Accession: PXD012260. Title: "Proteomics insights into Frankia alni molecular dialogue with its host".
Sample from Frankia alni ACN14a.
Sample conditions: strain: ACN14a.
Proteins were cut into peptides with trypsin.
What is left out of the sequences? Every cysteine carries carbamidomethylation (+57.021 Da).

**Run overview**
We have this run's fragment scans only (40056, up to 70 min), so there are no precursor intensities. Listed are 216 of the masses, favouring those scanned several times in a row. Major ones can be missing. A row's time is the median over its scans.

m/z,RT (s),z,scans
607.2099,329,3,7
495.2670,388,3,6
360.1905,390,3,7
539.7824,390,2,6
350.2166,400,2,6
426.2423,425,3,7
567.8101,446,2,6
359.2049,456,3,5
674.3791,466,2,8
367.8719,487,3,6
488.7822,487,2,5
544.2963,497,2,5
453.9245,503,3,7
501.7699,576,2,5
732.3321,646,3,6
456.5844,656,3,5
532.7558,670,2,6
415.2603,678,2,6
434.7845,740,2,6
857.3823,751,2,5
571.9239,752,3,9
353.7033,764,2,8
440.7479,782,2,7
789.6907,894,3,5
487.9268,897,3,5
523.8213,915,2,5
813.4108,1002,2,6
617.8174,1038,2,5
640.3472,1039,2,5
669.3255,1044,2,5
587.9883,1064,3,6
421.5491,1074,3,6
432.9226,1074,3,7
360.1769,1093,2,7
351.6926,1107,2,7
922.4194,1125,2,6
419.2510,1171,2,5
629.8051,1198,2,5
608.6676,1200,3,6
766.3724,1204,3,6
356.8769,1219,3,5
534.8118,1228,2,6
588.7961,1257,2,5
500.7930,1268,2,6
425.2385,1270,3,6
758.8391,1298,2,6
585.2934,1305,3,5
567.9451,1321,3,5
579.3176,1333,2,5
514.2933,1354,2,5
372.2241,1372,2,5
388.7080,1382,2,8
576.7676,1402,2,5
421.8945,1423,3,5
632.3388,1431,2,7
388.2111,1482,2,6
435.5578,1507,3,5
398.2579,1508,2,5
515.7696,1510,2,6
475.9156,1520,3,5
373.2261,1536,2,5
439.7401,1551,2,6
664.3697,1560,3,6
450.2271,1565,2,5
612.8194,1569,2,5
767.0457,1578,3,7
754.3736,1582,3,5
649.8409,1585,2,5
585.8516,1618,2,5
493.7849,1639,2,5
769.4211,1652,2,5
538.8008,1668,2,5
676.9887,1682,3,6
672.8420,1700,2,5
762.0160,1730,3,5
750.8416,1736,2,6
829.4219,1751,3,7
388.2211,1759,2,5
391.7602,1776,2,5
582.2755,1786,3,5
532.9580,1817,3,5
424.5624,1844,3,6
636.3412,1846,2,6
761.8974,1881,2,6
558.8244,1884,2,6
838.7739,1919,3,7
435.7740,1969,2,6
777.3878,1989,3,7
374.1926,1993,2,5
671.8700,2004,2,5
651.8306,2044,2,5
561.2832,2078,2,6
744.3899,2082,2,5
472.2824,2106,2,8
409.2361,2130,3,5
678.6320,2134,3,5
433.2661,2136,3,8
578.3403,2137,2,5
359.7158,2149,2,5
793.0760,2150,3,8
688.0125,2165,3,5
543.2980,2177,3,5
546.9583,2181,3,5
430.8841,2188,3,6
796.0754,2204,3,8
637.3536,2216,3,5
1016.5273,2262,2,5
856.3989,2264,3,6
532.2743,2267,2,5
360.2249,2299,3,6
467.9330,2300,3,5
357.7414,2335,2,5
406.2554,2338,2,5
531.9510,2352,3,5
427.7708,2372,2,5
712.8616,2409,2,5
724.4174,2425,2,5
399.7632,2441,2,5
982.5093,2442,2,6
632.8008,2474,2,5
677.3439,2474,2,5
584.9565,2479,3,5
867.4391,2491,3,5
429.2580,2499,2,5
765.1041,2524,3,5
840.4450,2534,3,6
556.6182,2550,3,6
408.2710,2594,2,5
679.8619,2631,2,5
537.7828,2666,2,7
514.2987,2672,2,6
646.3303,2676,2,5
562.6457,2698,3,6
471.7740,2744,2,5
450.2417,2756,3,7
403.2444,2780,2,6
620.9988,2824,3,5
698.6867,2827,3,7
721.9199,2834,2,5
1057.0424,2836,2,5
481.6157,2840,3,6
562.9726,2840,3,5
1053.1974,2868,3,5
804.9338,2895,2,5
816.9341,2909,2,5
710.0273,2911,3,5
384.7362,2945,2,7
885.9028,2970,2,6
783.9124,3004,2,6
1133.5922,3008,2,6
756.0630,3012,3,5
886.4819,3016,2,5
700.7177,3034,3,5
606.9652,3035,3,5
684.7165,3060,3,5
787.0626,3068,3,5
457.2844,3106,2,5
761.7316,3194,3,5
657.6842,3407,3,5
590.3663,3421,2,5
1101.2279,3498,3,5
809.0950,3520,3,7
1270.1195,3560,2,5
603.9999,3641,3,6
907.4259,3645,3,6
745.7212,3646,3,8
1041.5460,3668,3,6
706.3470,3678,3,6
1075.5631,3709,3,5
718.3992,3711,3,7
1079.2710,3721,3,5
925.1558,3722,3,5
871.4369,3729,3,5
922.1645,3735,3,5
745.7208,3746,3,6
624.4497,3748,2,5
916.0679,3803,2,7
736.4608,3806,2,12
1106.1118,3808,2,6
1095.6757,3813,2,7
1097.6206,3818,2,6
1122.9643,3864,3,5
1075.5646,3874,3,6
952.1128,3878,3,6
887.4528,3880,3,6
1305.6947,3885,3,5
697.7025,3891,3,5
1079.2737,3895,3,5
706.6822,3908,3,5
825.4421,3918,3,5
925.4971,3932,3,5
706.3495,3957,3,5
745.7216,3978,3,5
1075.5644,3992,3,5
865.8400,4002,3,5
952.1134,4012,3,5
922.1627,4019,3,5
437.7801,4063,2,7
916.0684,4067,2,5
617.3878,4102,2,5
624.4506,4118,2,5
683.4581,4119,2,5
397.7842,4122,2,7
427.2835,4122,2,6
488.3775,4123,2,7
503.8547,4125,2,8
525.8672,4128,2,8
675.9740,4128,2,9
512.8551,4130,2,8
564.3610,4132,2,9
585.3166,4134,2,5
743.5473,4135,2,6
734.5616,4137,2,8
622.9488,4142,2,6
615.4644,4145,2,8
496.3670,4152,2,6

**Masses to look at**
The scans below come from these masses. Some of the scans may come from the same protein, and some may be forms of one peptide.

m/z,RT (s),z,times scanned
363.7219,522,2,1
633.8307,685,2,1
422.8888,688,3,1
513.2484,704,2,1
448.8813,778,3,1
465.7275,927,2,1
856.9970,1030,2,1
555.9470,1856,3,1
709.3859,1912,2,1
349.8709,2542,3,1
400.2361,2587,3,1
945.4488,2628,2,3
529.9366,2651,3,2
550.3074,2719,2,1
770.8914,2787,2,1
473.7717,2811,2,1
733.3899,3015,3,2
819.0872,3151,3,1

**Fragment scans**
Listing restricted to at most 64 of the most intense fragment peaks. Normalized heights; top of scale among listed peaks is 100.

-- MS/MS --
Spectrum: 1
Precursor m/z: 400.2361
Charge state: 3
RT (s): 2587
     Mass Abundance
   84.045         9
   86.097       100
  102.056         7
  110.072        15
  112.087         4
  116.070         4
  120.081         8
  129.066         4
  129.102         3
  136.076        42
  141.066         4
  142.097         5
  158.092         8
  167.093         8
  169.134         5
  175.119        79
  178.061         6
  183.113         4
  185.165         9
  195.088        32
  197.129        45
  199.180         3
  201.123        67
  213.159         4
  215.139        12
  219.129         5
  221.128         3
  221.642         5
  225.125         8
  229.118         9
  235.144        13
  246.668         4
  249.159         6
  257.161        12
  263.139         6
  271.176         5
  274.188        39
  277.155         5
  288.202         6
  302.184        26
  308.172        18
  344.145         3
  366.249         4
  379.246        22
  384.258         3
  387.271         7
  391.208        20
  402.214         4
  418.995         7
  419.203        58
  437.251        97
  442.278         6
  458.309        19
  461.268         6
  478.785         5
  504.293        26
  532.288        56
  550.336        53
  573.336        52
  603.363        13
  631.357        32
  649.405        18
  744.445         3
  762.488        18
Sequence: ELGHLVLYVR
Estimated confidence: 99%
Source protein: VOC domain-containing protein (FRAAL1366, Q0RQZ7)
Fragment assignments:
- y1, 175.119
- y2, 274.188
- y3, 437.251
- y3²⁺, 219.129
- y4, 550.336
- y5, 649.405
- y6, 762.488
- y8²⁺, 478.785
- y1-NH3, 158.092
- y2-NH3, 257.161
- b2-H2O, 225.125
- b4-H2O, 419.203
- b5-H2O, 532.288
- b6-H2O, 631.357
- b7-H2O, 744.445
- a1, 102.056
- a2, 215.139
- internal GH-CO, 167.093
- internal LV-CO, 185.165
- internal GH, 195.088
- internal LV, 213.159
- internal YV-CO, 235.144
- internal LY-CO, 249.159
- internal YV, 263.139
- internal LY, 277.155
- internal LGH, 308.172
- imm. E-H2O, 84.045
- imm. L/I, 86.097
- imm. H, 110.072
- imm. R-NH3, 112.087
- imm. Y, 136.076

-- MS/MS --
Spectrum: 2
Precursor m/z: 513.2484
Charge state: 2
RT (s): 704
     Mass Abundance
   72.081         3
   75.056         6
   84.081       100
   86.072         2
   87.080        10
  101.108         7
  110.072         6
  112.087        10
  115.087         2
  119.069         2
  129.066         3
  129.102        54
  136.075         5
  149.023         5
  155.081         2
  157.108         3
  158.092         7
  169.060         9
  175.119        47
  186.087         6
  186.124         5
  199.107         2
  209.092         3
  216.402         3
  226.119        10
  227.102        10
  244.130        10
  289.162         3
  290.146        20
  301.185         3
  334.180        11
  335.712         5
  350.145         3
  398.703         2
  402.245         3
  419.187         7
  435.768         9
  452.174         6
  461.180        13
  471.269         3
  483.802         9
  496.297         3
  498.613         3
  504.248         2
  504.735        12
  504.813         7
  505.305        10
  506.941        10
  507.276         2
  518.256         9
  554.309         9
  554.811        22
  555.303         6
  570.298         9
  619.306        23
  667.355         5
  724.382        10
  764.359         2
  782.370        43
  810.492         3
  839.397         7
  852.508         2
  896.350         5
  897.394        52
Sequence: KDYTVEDR
Estimated confidence: 99%
Source protein: NAD kinase (nadK, Q0RFC4)
Fragment assignments:
- y1, 175.119
- y2, 290.146
- y3, 419.187
- y4, 518.256
- y5, 619.306
- y6, 782.370
- y7, 897.394
- b2, 244.130
- y1-H2O, 157.108
- y1-NH3, 158.092
- y6-H2O, 764.359
- b2-H2O, 226.119
- b2-NH3, 227.102
- a1, 101.108
- parent-H2O²⁺, 504.248
- parent-NH3²⁺, 504.735
- imm. V, 72.081
- imm. K-NH3, 84.081
- imm. R-NH3, 112.087
- imm. Y, 136.075

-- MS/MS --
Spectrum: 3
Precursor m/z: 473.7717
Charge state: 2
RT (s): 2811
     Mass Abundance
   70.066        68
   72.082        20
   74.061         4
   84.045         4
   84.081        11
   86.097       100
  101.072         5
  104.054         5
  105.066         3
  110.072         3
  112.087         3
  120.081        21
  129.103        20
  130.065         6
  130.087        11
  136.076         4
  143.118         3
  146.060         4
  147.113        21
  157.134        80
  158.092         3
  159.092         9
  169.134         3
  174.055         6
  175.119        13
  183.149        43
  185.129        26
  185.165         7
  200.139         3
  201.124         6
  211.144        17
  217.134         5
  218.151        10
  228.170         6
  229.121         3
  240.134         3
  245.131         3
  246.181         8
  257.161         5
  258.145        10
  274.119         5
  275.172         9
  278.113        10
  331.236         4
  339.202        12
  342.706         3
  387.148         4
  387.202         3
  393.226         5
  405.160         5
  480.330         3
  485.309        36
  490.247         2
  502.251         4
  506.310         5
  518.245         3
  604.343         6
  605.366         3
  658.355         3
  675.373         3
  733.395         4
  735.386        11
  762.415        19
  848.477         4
Sequence: unassigned

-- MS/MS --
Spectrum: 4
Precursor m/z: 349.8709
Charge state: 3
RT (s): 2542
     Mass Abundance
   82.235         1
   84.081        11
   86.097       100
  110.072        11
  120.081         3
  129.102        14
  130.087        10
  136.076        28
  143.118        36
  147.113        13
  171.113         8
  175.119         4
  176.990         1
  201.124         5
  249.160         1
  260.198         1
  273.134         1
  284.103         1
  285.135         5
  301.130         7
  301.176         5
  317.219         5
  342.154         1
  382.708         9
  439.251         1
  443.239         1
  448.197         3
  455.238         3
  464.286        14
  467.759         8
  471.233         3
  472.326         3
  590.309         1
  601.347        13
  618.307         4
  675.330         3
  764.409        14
Sequence: IGLYHFGLK
Estimated confidence: 99%
Source protein: VOC domain-containing protein (FRAAL1366, Q0RQZ7)
Fragment assignments:
- y1, 147.113
- y2, 260.198
- y3, 317.219
- y4, 464.286
- y5, 601.347
- y5²⁺, 301.176
- y6, 764.409
- y6²⁺, 382.708
- y7²⁺, 439.251
- y8²⁺, 467.759
- b2, 171.113
- y1-H2O, 129.102
- y1-NH3, 130.087
- a2, 143.118
- internal YH-CO, 273.134
- internal HF, 285.135
- internal YH, 301.130
- internal HFG, 342.154
- internal YHF, 448.197
- internal HFGL, 455.238
- internal GLYH, 471.233
- imm. K-NH3, 84.081
- imm. L/I, 86.097
- imm. H, 110.072
- imm. F, 120.081
- imm. Y, 136.076

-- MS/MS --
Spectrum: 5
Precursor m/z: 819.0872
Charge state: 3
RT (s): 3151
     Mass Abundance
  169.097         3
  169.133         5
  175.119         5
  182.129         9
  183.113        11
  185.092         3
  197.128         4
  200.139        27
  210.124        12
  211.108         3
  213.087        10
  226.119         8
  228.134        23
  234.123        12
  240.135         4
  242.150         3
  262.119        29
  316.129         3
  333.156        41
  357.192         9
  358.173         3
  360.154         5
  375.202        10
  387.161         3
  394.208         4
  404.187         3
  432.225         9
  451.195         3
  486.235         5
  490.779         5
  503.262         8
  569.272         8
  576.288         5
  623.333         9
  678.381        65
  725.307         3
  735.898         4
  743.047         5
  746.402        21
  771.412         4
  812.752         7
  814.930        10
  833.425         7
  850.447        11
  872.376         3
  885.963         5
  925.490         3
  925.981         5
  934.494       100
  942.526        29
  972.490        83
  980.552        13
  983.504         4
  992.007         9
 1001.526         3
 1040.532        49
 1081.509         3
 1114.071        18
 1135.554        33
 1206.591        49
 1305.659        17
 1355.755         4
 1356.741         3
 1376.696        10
Sequence: QVFPDPAASADGPLRVPAAGFSAGR at M+1
Estimated confidence: 99%
Source protein: VOC domain-containing protein (FRAAL1366, Q0RQZ7)
Fragment assignments:
- y1, 175.119
- y9, 833.425
- y14, 1355.755
- y14²⁺, 678.381
- y15²⁺, 735.898
- y16²⁺, 771.412
- y17²⁺, 814.930
- y18²⁺, 850.447
- y19²⁺, 885.963
- y20²⁺, 934.494
- y21²⁺, 992.007
- y22²⁺, 1040.532
- y23²⁺, 1114.071
- y23³⁺, 743.047
- b2, 228.134
- b3, 375.202
- y6-H2O, 576.288
- y20-H2O²⁺, 925.490
- y20-NH3²⁺, 925.981
- b2-H2O, 210.124
- b2-NH3, 211.108
- b3-H2O, 357.192
- b3-NH3, 358.173
- b5-H2O, 569.272
- a2, 200.139
- parent-H2O³⁺, 812.752
- internal PA, 169.097
- internal VP-CO, 169.133
- internal PD-CO, 185.092
- internal VP, 197.128
- internal PD, 213.087
- internal PAA, 240.135
- internal FPD, 360.154

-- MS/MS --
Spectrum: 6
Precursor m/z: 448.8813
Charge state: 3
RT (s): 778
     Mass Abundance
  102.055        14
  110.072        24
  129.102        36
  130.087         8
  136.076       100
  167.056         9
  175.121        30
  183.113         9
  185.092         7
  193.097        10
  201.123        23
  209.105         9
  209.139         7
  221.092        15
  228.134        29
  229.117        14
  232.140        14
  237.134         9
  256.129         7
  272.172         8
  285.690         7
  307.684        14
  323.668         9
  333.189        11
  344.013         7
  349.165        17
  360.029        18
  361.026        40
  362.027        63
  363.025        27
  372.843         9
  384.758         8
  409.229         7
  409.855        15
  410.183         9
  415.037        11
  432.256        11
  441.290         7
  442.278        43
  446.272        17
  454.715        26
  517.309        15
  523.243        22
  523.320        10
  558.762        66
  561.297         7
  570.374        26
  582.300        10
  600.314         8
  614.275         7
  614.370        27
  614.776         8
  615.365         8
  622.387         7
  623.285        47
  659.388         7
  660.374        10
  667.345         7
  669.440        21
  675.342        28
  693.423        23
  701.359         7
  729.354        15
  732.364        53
Sequence: VEAHFDREEGR
Estimated confidence: 99%
Source protein: a variant or close relative of Acyl-coenzyme A thioesterase THEM4 (FRAAL4781, Q0RGG5)
Fragment assignments:
- y1, 175.121
- y2, 232.140
- y5²⁺, 323.668
- y7²⁺, 454.715
- y8²⁺, 523.243
- y8³⁺, 349.165
- y9²⁺, 558.762
- y9³⁺, 372.843
- y10²⁺, 623.285
- b2, 229.117
- y10-H2O²⁺, 614.275
- y10-NH3²⁺, 614.776
- a2, 201.123
- imm. E, 102.055
- imm. H, 110.072

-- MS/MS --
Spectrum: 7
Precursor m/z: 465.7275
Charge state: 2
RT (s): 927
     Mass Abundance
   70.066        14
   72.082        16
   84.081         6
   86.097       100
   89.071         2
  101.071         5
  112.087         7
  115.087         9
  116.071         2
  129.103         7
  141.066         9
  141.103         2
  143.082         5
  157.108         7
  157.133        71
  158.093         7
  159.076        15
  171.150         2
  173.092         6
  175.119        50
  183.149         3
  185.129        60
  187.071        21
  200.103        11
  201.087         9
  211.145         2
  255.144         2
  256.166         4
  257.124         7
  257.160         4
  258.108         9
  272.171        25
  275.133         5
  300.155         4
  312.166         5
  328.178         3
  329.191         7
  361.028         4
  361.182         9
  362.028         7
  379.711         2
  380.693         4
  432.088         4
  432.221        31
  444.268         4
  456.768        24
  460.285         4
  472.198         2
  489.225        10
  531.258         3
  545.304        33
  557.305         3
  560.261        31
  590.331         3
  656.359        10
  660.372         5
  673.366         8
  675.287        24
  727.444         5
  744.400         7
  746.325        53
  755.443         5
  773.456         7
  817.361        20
Sequence: LAADACGPR
Estimated confidence: 99%
Source protein: Levansucrase (Beta-D-fructofuranosyl transferase) (Sucrose 6-fructosyl transferase) (FRAAL2465, Q0RMY2)
Fragment assignments:
- y1, 175.119
- y2, 272.171
- y3, 329.191
- y4, 489.225
- y5, 560.261
- y6, 675.287
- y7, 746.325
- y8, 817.361
- b2, 185.129
- b3, 256.166
- y1-H2O, 157.108
- y1-NH3, 158.093
- y2-NH3, 255.144
- y3-NH3, 312.166
- y4-NH3, 472.198
- a2, 157.133
- internal AA-CO, 115.087
- internal AA, 143.082
- internal AD-CO, 159.076
- internal AD, 187.071
- internal AAD, 258.108
- imm. P, 70.066
- imm. L/I, 86.097
- imm. R-NH3, 112.087
Further peaks fit a co-eluting peptide: RIAESVVR, 2+, precursor 465.28. Ions: y4 460.285, b5 557.305, y6 660.372, b7 755.443, y7 773.456

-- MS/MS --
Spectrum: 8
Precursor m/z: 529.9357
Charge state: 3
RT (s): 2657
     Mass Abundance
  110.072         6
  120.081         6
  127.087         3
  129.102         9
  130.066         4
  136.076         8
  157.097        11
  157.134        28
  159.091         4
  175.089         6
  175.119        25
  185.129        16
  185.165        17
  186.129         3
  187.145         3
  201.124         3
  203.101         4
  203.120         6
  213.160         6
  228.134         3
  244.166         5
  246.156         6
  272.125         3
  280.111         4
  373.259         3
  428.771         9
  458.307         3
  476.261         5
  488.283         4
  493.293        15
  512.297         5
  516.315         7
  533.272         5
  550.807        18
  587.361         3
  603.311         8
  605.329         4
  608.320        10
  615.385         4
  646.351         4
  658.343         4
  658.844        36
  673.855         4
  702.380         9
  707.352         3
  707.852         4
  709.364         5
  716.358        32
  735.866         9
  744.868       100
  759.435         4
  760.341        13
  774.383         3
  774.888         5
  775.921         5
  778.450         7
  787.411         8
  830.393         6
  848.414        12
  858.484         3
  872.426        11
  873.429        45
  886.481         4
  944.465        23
Sequence: VGDTDDELREVLAR
Estimated confidence: 99%
Source protein: VOC domain-containing protein (FRAAL1366, Q0RQZ7)
Fragment assignments:
- y1, 175.119
- y2, 246.156
- y4, 458.307
- y7²⁺, 428.771
- y8²⁺, 493.293
- y9²⁺, 550.807
- y10²⁺, 608.320
- y11²⁺, 658.844
- y12²⁺, 716.358
- y13²⁺, 744.868
- b2, 157.097
- b3, 272.125
- b13²⁺, 707.352
- y13-H2O²⁺, 735.866
- a2, 129.102
- internal LA-CO, 157.134
- internal LA, 185.129
- internal VL-CO, 185.165
- internal VL, 213.160
- b13²⁺ M+1, 707.852

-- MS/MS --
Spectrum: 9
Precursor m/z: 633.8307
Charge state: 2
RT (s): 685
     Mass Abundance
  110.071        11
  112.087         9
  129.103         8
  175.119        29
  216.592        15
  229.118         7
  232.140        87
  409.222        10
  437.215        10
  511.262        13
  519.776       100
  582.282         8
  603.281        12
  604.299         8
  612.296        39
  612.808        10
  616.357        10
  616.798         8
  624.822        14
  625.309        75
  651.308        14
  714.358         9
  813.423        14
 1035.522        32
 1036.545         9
Sequence: VEAHVDRVEGR
Estimated confidence: 99%
Source protein: Acyl-coenzyme A thioesterase THEM4 (FRAAL4781, Q0RGG5)
Fragment assignments:
- y1, 175.119
- y2, 232.140
- y5, 616.357
- y9²⁺, 519.776
- b2, 229.118
- b4, 437.215
- b6, 651.308
- b9, 1035.522
- y6-NH3, 714.358
- y7-NH3, 813.423
- y9-NH3²⁺, 511.262
- a4, 409.222
- parent-H2O²⁺, 624.822
- parent-NH3²⁺, 625.309
- imm. H, 110.071
- imm. R-NH3, 112.087

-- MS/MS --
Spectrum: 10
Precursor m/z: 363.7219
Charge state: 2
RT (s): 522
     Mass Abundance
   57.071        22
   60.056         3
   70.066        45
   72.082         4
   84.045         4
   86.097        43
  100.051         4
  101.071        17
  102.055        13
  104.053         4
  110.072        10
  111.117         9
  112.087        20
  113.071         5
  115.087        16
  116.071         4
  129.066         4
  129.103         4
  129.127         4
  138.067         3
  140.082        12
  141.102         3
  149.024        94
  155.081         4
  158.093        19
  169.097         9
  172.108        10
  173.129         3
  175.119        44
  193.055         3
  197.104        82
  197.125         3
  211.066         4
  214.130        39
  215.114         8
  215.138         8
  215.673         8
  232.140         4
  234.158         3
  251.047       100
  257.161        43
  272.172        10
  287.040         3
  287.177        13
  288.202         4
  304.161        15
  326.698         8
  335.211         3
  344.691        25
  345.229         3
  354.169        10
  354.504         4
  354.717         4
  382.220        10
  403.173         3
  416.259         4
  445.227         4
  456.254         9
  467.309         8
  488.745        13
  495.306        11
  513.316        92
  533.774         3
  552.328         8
Sequence: GRPAIGR
Estimated confidence: 99%
Source protein: Levansucrase (Beta-D-fructofuranosyl transferase) (Sucrose 6-fructosyl transferase) (FRAAL2465, Q0RMY2)
Fragment assignments:
- y1, 175.119
- y2, 232.140
- y3, 345.229
- y4, 416.259
- y5, 513.316
- y5²⁺, 257.161
- y6²⁺, 335.211
- b2, 214.130
- b4, 382.220
- b5, 495.306
- b6, 552.328
- y1-NH3, 158.093
- y2-NH3, 215.114
- y6-NH3²⁺, 326.698
- b2-NH3, 197.104
- a5, 467.309
- parent-H2O²⁺, 354.717
- internal PA-CO, 141.102
- internal PA, 169.097
- imm. P, 70.066
- imm. L/I, 86.097
- imm. R-NH3, 112.087

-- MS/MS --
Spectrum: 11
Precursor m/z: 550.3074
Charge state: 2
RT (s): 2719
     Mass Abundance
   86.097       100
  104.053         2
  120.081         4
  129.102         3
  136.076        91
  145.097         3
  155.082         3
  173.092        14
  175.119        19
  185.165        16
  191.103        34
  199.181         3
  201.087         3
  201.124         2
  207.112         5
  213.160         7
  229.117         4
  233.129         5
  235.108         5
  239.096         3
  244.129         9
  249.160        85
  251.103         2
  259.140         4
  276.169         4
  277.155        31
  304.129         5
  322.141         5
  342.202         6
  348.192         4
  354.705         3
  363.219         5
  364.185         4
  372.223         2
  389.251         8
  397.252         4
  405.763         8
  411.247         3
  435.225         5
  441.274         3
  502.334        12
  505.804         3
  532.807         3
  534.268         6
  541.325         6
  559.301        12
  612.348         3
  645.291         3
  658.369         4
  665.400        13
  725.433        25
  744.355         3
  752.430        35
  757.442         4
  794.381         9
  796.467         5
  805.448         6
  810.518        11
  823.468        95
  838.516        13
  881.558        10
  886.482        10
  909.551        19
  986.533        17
Sequence: LYASYLITR
Estimated confidence: 90%
Source protein: Levansucrase (Beta-D-fructofuranosyl transferase) (Sucrose 6-fructosyl transferase) (FRAAL2465, Q0RMY2)
Fragment assignments:
- y1, 175.119
- y2, 276.169
- y3, 389.251
- y4, 502.334
- y5, 665.400
- y6, 752.430
- y7, 823.468
- y8, 986.533
- b2, 277.155
- b3, 348.192
- b4, 435.225
- y3-NH3, 372.223
- a2, 249.160
- internal YA-CO, 207.112
- internal YA, 235.108
- internal SY, 251.103
- internal YAS-H2O, 304.129
- internal YAS, 322.141
- internal SYL, 364.185
- imm. L/I, 86.097
- imm. Y, 136.076
Further peaks fit a co-eluting peptide: VIEVVPGMVR, 2+, precursor 549.82. Ions: b2 213.160, b3 342.202, b4 441.274, y5 559.301, y6 658.369, y7 757.442, y8 886.482

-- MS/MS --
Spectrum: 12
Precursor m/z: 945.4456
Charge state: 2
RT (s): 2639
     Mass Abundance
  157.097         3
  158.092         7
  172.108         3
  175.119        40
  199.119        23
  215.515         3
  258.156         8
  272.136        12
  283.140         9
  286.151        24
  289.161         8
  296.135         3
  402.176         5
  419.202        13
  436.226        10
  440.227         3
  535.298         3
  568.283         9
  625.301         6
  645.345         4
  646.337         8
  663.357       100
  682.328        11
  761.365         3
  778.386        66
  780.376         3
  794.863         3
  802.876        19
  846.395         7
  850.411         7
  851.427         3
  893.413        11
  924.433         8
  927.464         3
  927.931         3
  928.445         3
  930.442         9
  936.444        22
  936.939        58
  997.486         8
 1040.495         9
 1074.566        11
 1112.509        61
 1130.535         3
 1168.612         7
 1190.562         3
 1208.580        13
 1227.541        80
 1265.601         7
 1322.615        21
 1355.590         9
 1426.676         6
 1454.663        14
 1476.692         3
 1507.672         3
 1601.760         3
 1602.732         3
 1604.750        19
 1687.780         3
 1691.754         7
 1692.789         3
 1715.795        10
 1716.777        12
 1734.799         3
Sequence: no confident match

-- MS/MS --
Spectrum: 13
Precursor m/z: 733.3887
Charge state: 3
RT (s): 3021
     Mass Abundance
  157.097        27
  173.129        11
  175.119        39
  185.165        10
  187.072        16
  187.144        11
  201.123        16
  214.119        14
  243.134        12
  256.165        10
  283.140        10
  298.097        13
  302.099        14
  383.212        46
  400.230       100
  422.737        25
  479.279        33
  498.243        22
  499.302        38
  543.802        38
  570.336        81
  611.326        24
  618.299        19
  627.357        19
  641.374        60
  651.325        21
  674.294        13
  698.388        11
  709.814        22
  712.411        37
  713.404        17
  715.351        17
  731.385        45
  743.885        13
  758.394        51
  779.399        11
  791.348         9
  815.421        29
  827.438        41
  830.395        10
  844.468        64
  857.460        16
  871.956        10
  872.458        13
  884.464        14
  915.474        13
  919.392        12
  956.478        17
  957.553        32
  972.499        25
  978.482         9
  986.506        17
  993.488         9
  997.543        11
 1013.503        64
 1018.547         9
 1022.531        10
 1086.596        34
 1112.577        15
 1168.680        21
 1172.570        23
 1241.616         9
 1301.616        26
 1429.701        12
Sequence: THHELLLIEVGEDAAAVPAGR
Estimated confidence: 99%
Source protein: VOC domain-containing protein (FRAAL1366, Q0RQZ7)
Fragment assignments:
- y1, 175.119
- y4, 400.230
- y5, 499.302
- y6, 570.336
- y7, 641.374
- y8, 712.411
- y9, 827.438
- y10, 956.478
- y11, 1013.503
- y12, 1112.577
- y13, 1241.616
- b5, 618.299
- b6, 731.385
- b7, 844.468
- b7²⁺, 422.737
- b8, 957.553
- b8²⁺, 479.279
- b9, 1086.596
- b9²⁺, 543.802
- b13²⁺, 743.885
- b14²⁺, 779.399
- internal VG, 157.097
- internal GE, 187.072
- internal AAA, 214.119
- internal EL, 243.134
- internal GED, 302.099

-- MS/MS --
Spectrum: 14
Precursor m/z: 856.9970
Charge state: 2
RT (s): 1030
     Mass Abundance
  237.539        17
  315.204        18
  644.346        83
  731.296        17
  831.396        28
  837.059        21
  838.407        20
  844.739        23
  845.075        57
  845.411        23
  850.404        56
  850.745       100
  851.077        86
Sequence: VYRPGALPRGAGAGRGR at M+2
Estimated confidence: 45%
Source protein: Cell division protein (ftsI, Q0RNP7), if the peptide is right
Fragment assignments:
- b6, 644.346

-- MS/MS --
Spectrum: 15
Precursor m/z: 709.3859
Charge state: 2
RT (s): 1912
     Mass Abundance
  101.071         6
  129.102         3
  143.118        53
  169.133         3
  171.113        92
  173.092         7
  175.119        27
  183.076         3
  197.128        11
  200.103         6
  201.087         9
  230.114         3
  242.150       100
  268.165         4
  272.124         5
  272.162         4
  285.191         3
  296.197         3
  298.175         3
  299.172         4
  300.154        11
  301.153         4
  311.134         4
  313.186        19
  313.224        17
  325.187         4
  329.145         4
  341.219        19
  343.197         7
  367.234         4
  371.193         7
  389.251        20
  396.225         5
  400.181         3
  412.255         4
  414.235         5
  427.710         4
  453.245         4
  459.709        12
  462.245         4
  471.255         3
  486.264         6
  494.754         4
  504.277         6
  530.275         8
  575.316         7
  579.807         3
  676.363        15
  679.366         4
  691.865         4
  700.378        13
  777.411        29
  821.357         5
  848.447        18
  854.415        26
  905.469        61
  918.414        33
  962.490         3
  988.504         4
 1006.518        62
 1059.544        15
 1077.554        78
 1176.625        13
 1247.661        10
Sequence: AVAVATGATTADTLR
Estimated confidence: 99%
Source protein: Uncharacterized protein (FRAAL2902, Q0RLQ8)
Fragment assignments:
- y1, 175.119
- y3, 389.251
- y4, 504.277
- y5, 575.316
- y6, 676.363
- y7, 777.411
- y8, 848.447
- y9, 905.469
- y10, 1006.518
- y11, 1077.554
- y12, 1176.625
- y13, 1247.661
- b2, 171.113
- b3, 242.150
- b4, 341.219
- b5, 412.255
- y4-H2O, 486.264
- y10-H2O, 988.504
- y10-H2O²⁺, 494.754
- y11-H2O, 1059.544
- y11-H2O²⁺, 530.275
- y12-H2O²⁺, 579.807
- a2, 143.118
- a4, 313.224
- parent-H2O²⁺, 700.378
- internal AT, 173.092
- internal ATG, 230.114
- internal VAT, 272.162
- internal ATGA, 301.153
- internal AVAT, 343.197
Further peaks fit a co-eluting peptide: VAEAQPPM[+15.9949]DWTR, 2+, precursor 708.83. Ions: b3 300.154, b4 371.193, y3 462.245, y6 821.357, y7 918.414

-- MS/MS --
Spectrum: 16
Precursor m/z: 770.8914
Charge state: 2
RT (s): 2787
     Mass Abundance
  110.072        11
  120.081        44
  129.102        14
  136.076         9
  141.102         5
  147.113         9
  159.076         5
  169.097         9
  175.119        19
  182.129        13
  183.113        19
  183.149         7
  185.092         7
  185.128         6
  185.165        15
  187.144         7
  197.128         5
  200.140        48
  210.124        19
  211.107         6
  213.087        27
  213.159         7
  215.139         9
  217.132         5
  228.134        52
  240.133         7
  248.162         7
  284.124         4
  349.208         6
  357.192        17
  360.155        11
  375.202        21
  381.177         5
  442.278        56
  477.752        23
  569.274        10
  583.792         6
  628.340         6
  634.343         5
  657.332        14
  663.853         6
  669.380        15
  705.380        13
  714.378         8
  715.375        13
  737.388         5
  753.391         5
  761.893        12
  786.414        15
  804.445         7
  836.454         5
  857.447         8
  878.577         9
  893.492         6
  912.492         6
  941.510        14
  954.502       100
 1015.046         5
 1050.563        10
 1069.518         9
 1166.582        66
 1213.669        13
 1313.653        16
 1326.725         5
Sequence: QVFPDPAASADGPLR
Estimated confidence: 99%
Source protein: VOC domain-containing protein (FRAAL1366, Q0RQZ7)
Fragment assignments:
- y1, 175.119
- y4, 442.278
- y6, 628.340
- y7, 715.375
- y8, 786.414
- y9, 857.447
- y10, 954.502
- y10²⁺, 477.752
- y11, 1069.518
- y12, 1166.582
- y12²⁺, 583.792
- y13, 1313.653
- y13²⁺, 657.332
- b2, 228.134
- b3, 375.202
- b2-H2O, 210.124
- b2-NH3, 211.107
- b3-H2O, 357.192
- b5-H2O, 569.274
- a2, 200.140
- parent-H2O²⁺, 761.893
- internal PA-CO, 141.102
- internal AS, 159.076
- internal PA, 169.097
- internal PD-CO, 185.092
- internal PD, 213.087
- internal PAA, 240.133
- internal DPA, 284.124
- internal FPD, 360.155
- internal PDPA, 381.177
- imm. F, 120.081

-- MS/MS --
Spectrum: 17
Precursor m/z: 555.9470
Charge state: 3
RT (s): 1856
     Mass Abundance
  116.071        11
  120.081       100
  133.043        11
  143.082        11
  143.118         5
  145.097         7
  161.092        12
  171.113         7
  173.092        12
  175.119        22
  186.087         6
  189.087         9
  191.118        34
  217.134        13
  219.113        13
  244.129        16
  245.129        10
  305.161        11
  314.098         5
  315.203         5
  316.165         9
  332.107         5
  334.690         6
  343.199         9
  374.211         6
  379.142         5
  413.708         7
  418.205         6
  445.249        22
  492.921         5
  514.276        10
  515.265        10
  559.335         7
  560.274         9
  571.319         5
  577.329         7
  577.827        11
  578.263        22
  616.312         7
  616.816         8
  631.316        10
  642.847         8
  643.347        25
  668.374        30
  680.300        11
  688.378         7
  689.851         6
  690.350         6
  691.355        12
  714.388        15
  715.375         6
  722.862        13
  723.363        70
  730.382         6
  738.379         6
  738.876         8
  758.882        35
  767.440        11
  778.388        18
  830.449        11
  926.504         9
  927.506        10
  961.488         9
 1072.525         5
Sequence: FACMARPVVADAAQR at M+3
Estimated confidence: 99%
Source protein: Levansucrase (Beta-D-fructofuranosyl transferase) (Sucrose 6-fructosyl transferase) (FRAAL2465, Q0RMY2)
Fragment assignments:
- y1, 175.119
- y3, 374.211
- y4, 445.249
- y5, 560.274
- y6, 631.316
- y6²⁺, 316.165
- y7, 730.382
- y9, 926.504
- y11²⁺, 577.329
- y12²⁺, 642.847
- y13²⁺, 722.862
- b2, 219.113
- b3, 379.142
- a2, 191.118
- imm. F, 120.081
- imm. C(cam), 133.043
- y11²⁺ M+1, 577.827
- y12²⁺ M+1, 643.347
- y13²⁺ M+1, 723.363
- y9 M+1, 927.506

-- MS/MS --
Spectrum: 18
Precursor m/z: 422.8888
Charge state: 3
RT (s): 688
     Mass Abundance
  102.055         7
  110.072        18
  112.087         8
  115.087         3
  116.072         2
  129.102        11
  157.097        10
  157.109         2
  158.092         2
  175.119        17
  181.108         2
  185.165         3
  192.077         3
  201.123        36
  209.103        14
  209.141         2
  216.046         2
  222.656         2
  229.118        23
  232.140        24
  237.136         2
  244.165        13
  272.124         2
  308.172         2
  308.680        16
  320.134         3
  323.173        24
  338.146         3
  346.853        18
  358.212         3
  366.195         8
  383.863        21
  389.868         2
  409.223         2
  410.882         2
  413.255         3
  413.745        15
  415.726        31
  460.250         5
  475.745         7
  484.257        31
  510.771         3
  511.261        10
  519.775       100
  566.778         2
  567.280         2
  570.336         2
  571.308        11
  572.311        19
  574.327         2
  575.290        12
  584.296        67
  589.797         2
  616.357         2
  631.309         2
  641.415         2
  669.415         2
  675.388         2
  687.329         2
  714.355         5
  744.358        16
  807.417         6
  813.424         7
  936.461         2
Same neutral mass as scan 9, at another charge and at about the same time. Shared peaks include scan 9's b2, y1, y2, y5 and y9²⁺.
Sequence: VEAHVDRVEGR
Estimated confidence: 99%
Source protein: Acyl-coenzyme A thioesterase THEM4 (FRAAL4781, Q0RGG5)
Fragment assignments:
- y1, 175.119
- y2, 232.140
- y4, 460.250
- y5, 616.357
- y5²⁺, 308.680
- y6²⁺, 366.195
- y7²⁺, 415.726
- y8²⁺, 484.257
- y8³⁺, 323.173
- y9²⁺, 519.775
- y9³⁺, 346.853
- y10²⁺, 584.296
- y10³⁺, 389.868
- b2, 229.118
- b7, 807.417
- y1-H2O, 157.109
- y1-NH3, 158.092
- y6-NH3, 714.355
- y7-NH3, 813.424
- y8-NH3²⁺, 475.745
- y9-H2O²⁺, 510.771
- y9-NH3²⁺, 511.261
- y10-H2O²⁺, 575.290
- a2, 201.123
- internal AH-CO, 181.108
- internal AH, 209.103
- internal HV-CO, 209.141
- internal HV, 237.136
- internal AHV, 308.172
- internal EAH-H2O, 320.134
- internal EAH, 338.146
- imm. E, 102.055
- imm. H, 110.072
- imm. R-NH3, 112.087

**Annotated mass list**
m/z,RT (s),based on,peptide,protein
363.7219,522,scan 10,GRPAIGR,Levansucrase (Beta-D-fructofuranosyl transferase) (Sucrose 6-fructosyl transferase) (Q0RMY2)
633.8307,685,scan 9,VEAHVDRVEGR,Acyl-coenzyme A thioesterase THEM4 (Q0RGG5)
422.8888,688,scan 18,VEAHVDRVEGR,Acyl-coenzyme A thioesterase THEM4 (Q0RGG5)
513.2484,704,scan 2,KDYTVEDR,nadK
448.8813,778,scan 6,VEAHFDREEGR,a variant or close relative of Acyl-coenzyme A thioesterase THEM4 (Q0RGG5)
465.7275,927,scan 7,LAADACGPR,Levansucrase (Beta-D-fructofuranosyl transferase) (Sucrose 6-fructosyl transferase) (Q0RMY2)
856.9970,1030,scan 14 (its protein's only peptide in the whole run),VYRPGALPRGAGAGRGR at M+2 (only a guess),"ftsI, if the peptide is right (rests on one peptide)"
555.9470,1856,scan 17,FACMARPVVADAAQR at M+3,Levansucrase (Beta-D-fructofuranosyl transferase) (Sucrose 6-fructosyl transferase) (Q0RMY2)
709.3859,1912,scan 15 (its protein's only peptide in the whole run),AVAVATGATTADTLR,Uncharacterized protein (Q0RLQ8) (rests on one peptide)
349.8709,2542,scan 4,IGLYHFGLK,VOC domain-containing protein (Q0RQZ7)
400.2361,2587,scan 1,ELGHLVLYVR,VOC domain-containing protein (Q0RQZ7)
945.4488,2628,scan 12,no label,-
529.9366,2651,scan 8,VGDTDDELREVLAR,VOC domain-containing protein (Q0RQZ7)
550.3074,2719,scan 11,LYASYLITR,Levansucrase (Beta-D-fructofuranosyl transferase) (Sucrose 6-fructosyl transferase) (Q0RMY2)
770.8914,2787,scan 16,QVFPDPAASADGPLR,VOC domain-containing protein (Q0RQZ7)
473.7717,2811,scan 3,no label,-
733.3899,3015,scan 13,THHELLLIEVGEDAAAVPAGR,VOC domain-containing protein (Q0RQZ7)
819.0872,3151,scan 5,QVFPDPAASADGPLRVPAAGFSAGR at M+1,VOC domain-containing protein (Q0RQZ7)

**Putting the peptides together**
- Scans 1, 4, 5, 8, 13 and 16: 6 peptides of VOC domain-containing protein (FRAAL1366, Q0RQZ7). These scans cover residues 5-14, 31-76 and 78-100 of its 157 residues.
- Scans 6, 9 and 18: 2 peptides of Acyl-coenzyme A thioesterase THEM4 (FRAAL4781, Q0RGG5) or of its close relatives.
- Scans 7, 10, 11 and 17: 4 peptides of Levansucrase (Beta-D-fructofuranosyl transferase) (Sucrose 6-fructosyl transferase) (FRAAL2465, Q0RMY2). These scans cover residues 18-26, 122-136 and 143-158 of its 171 residues.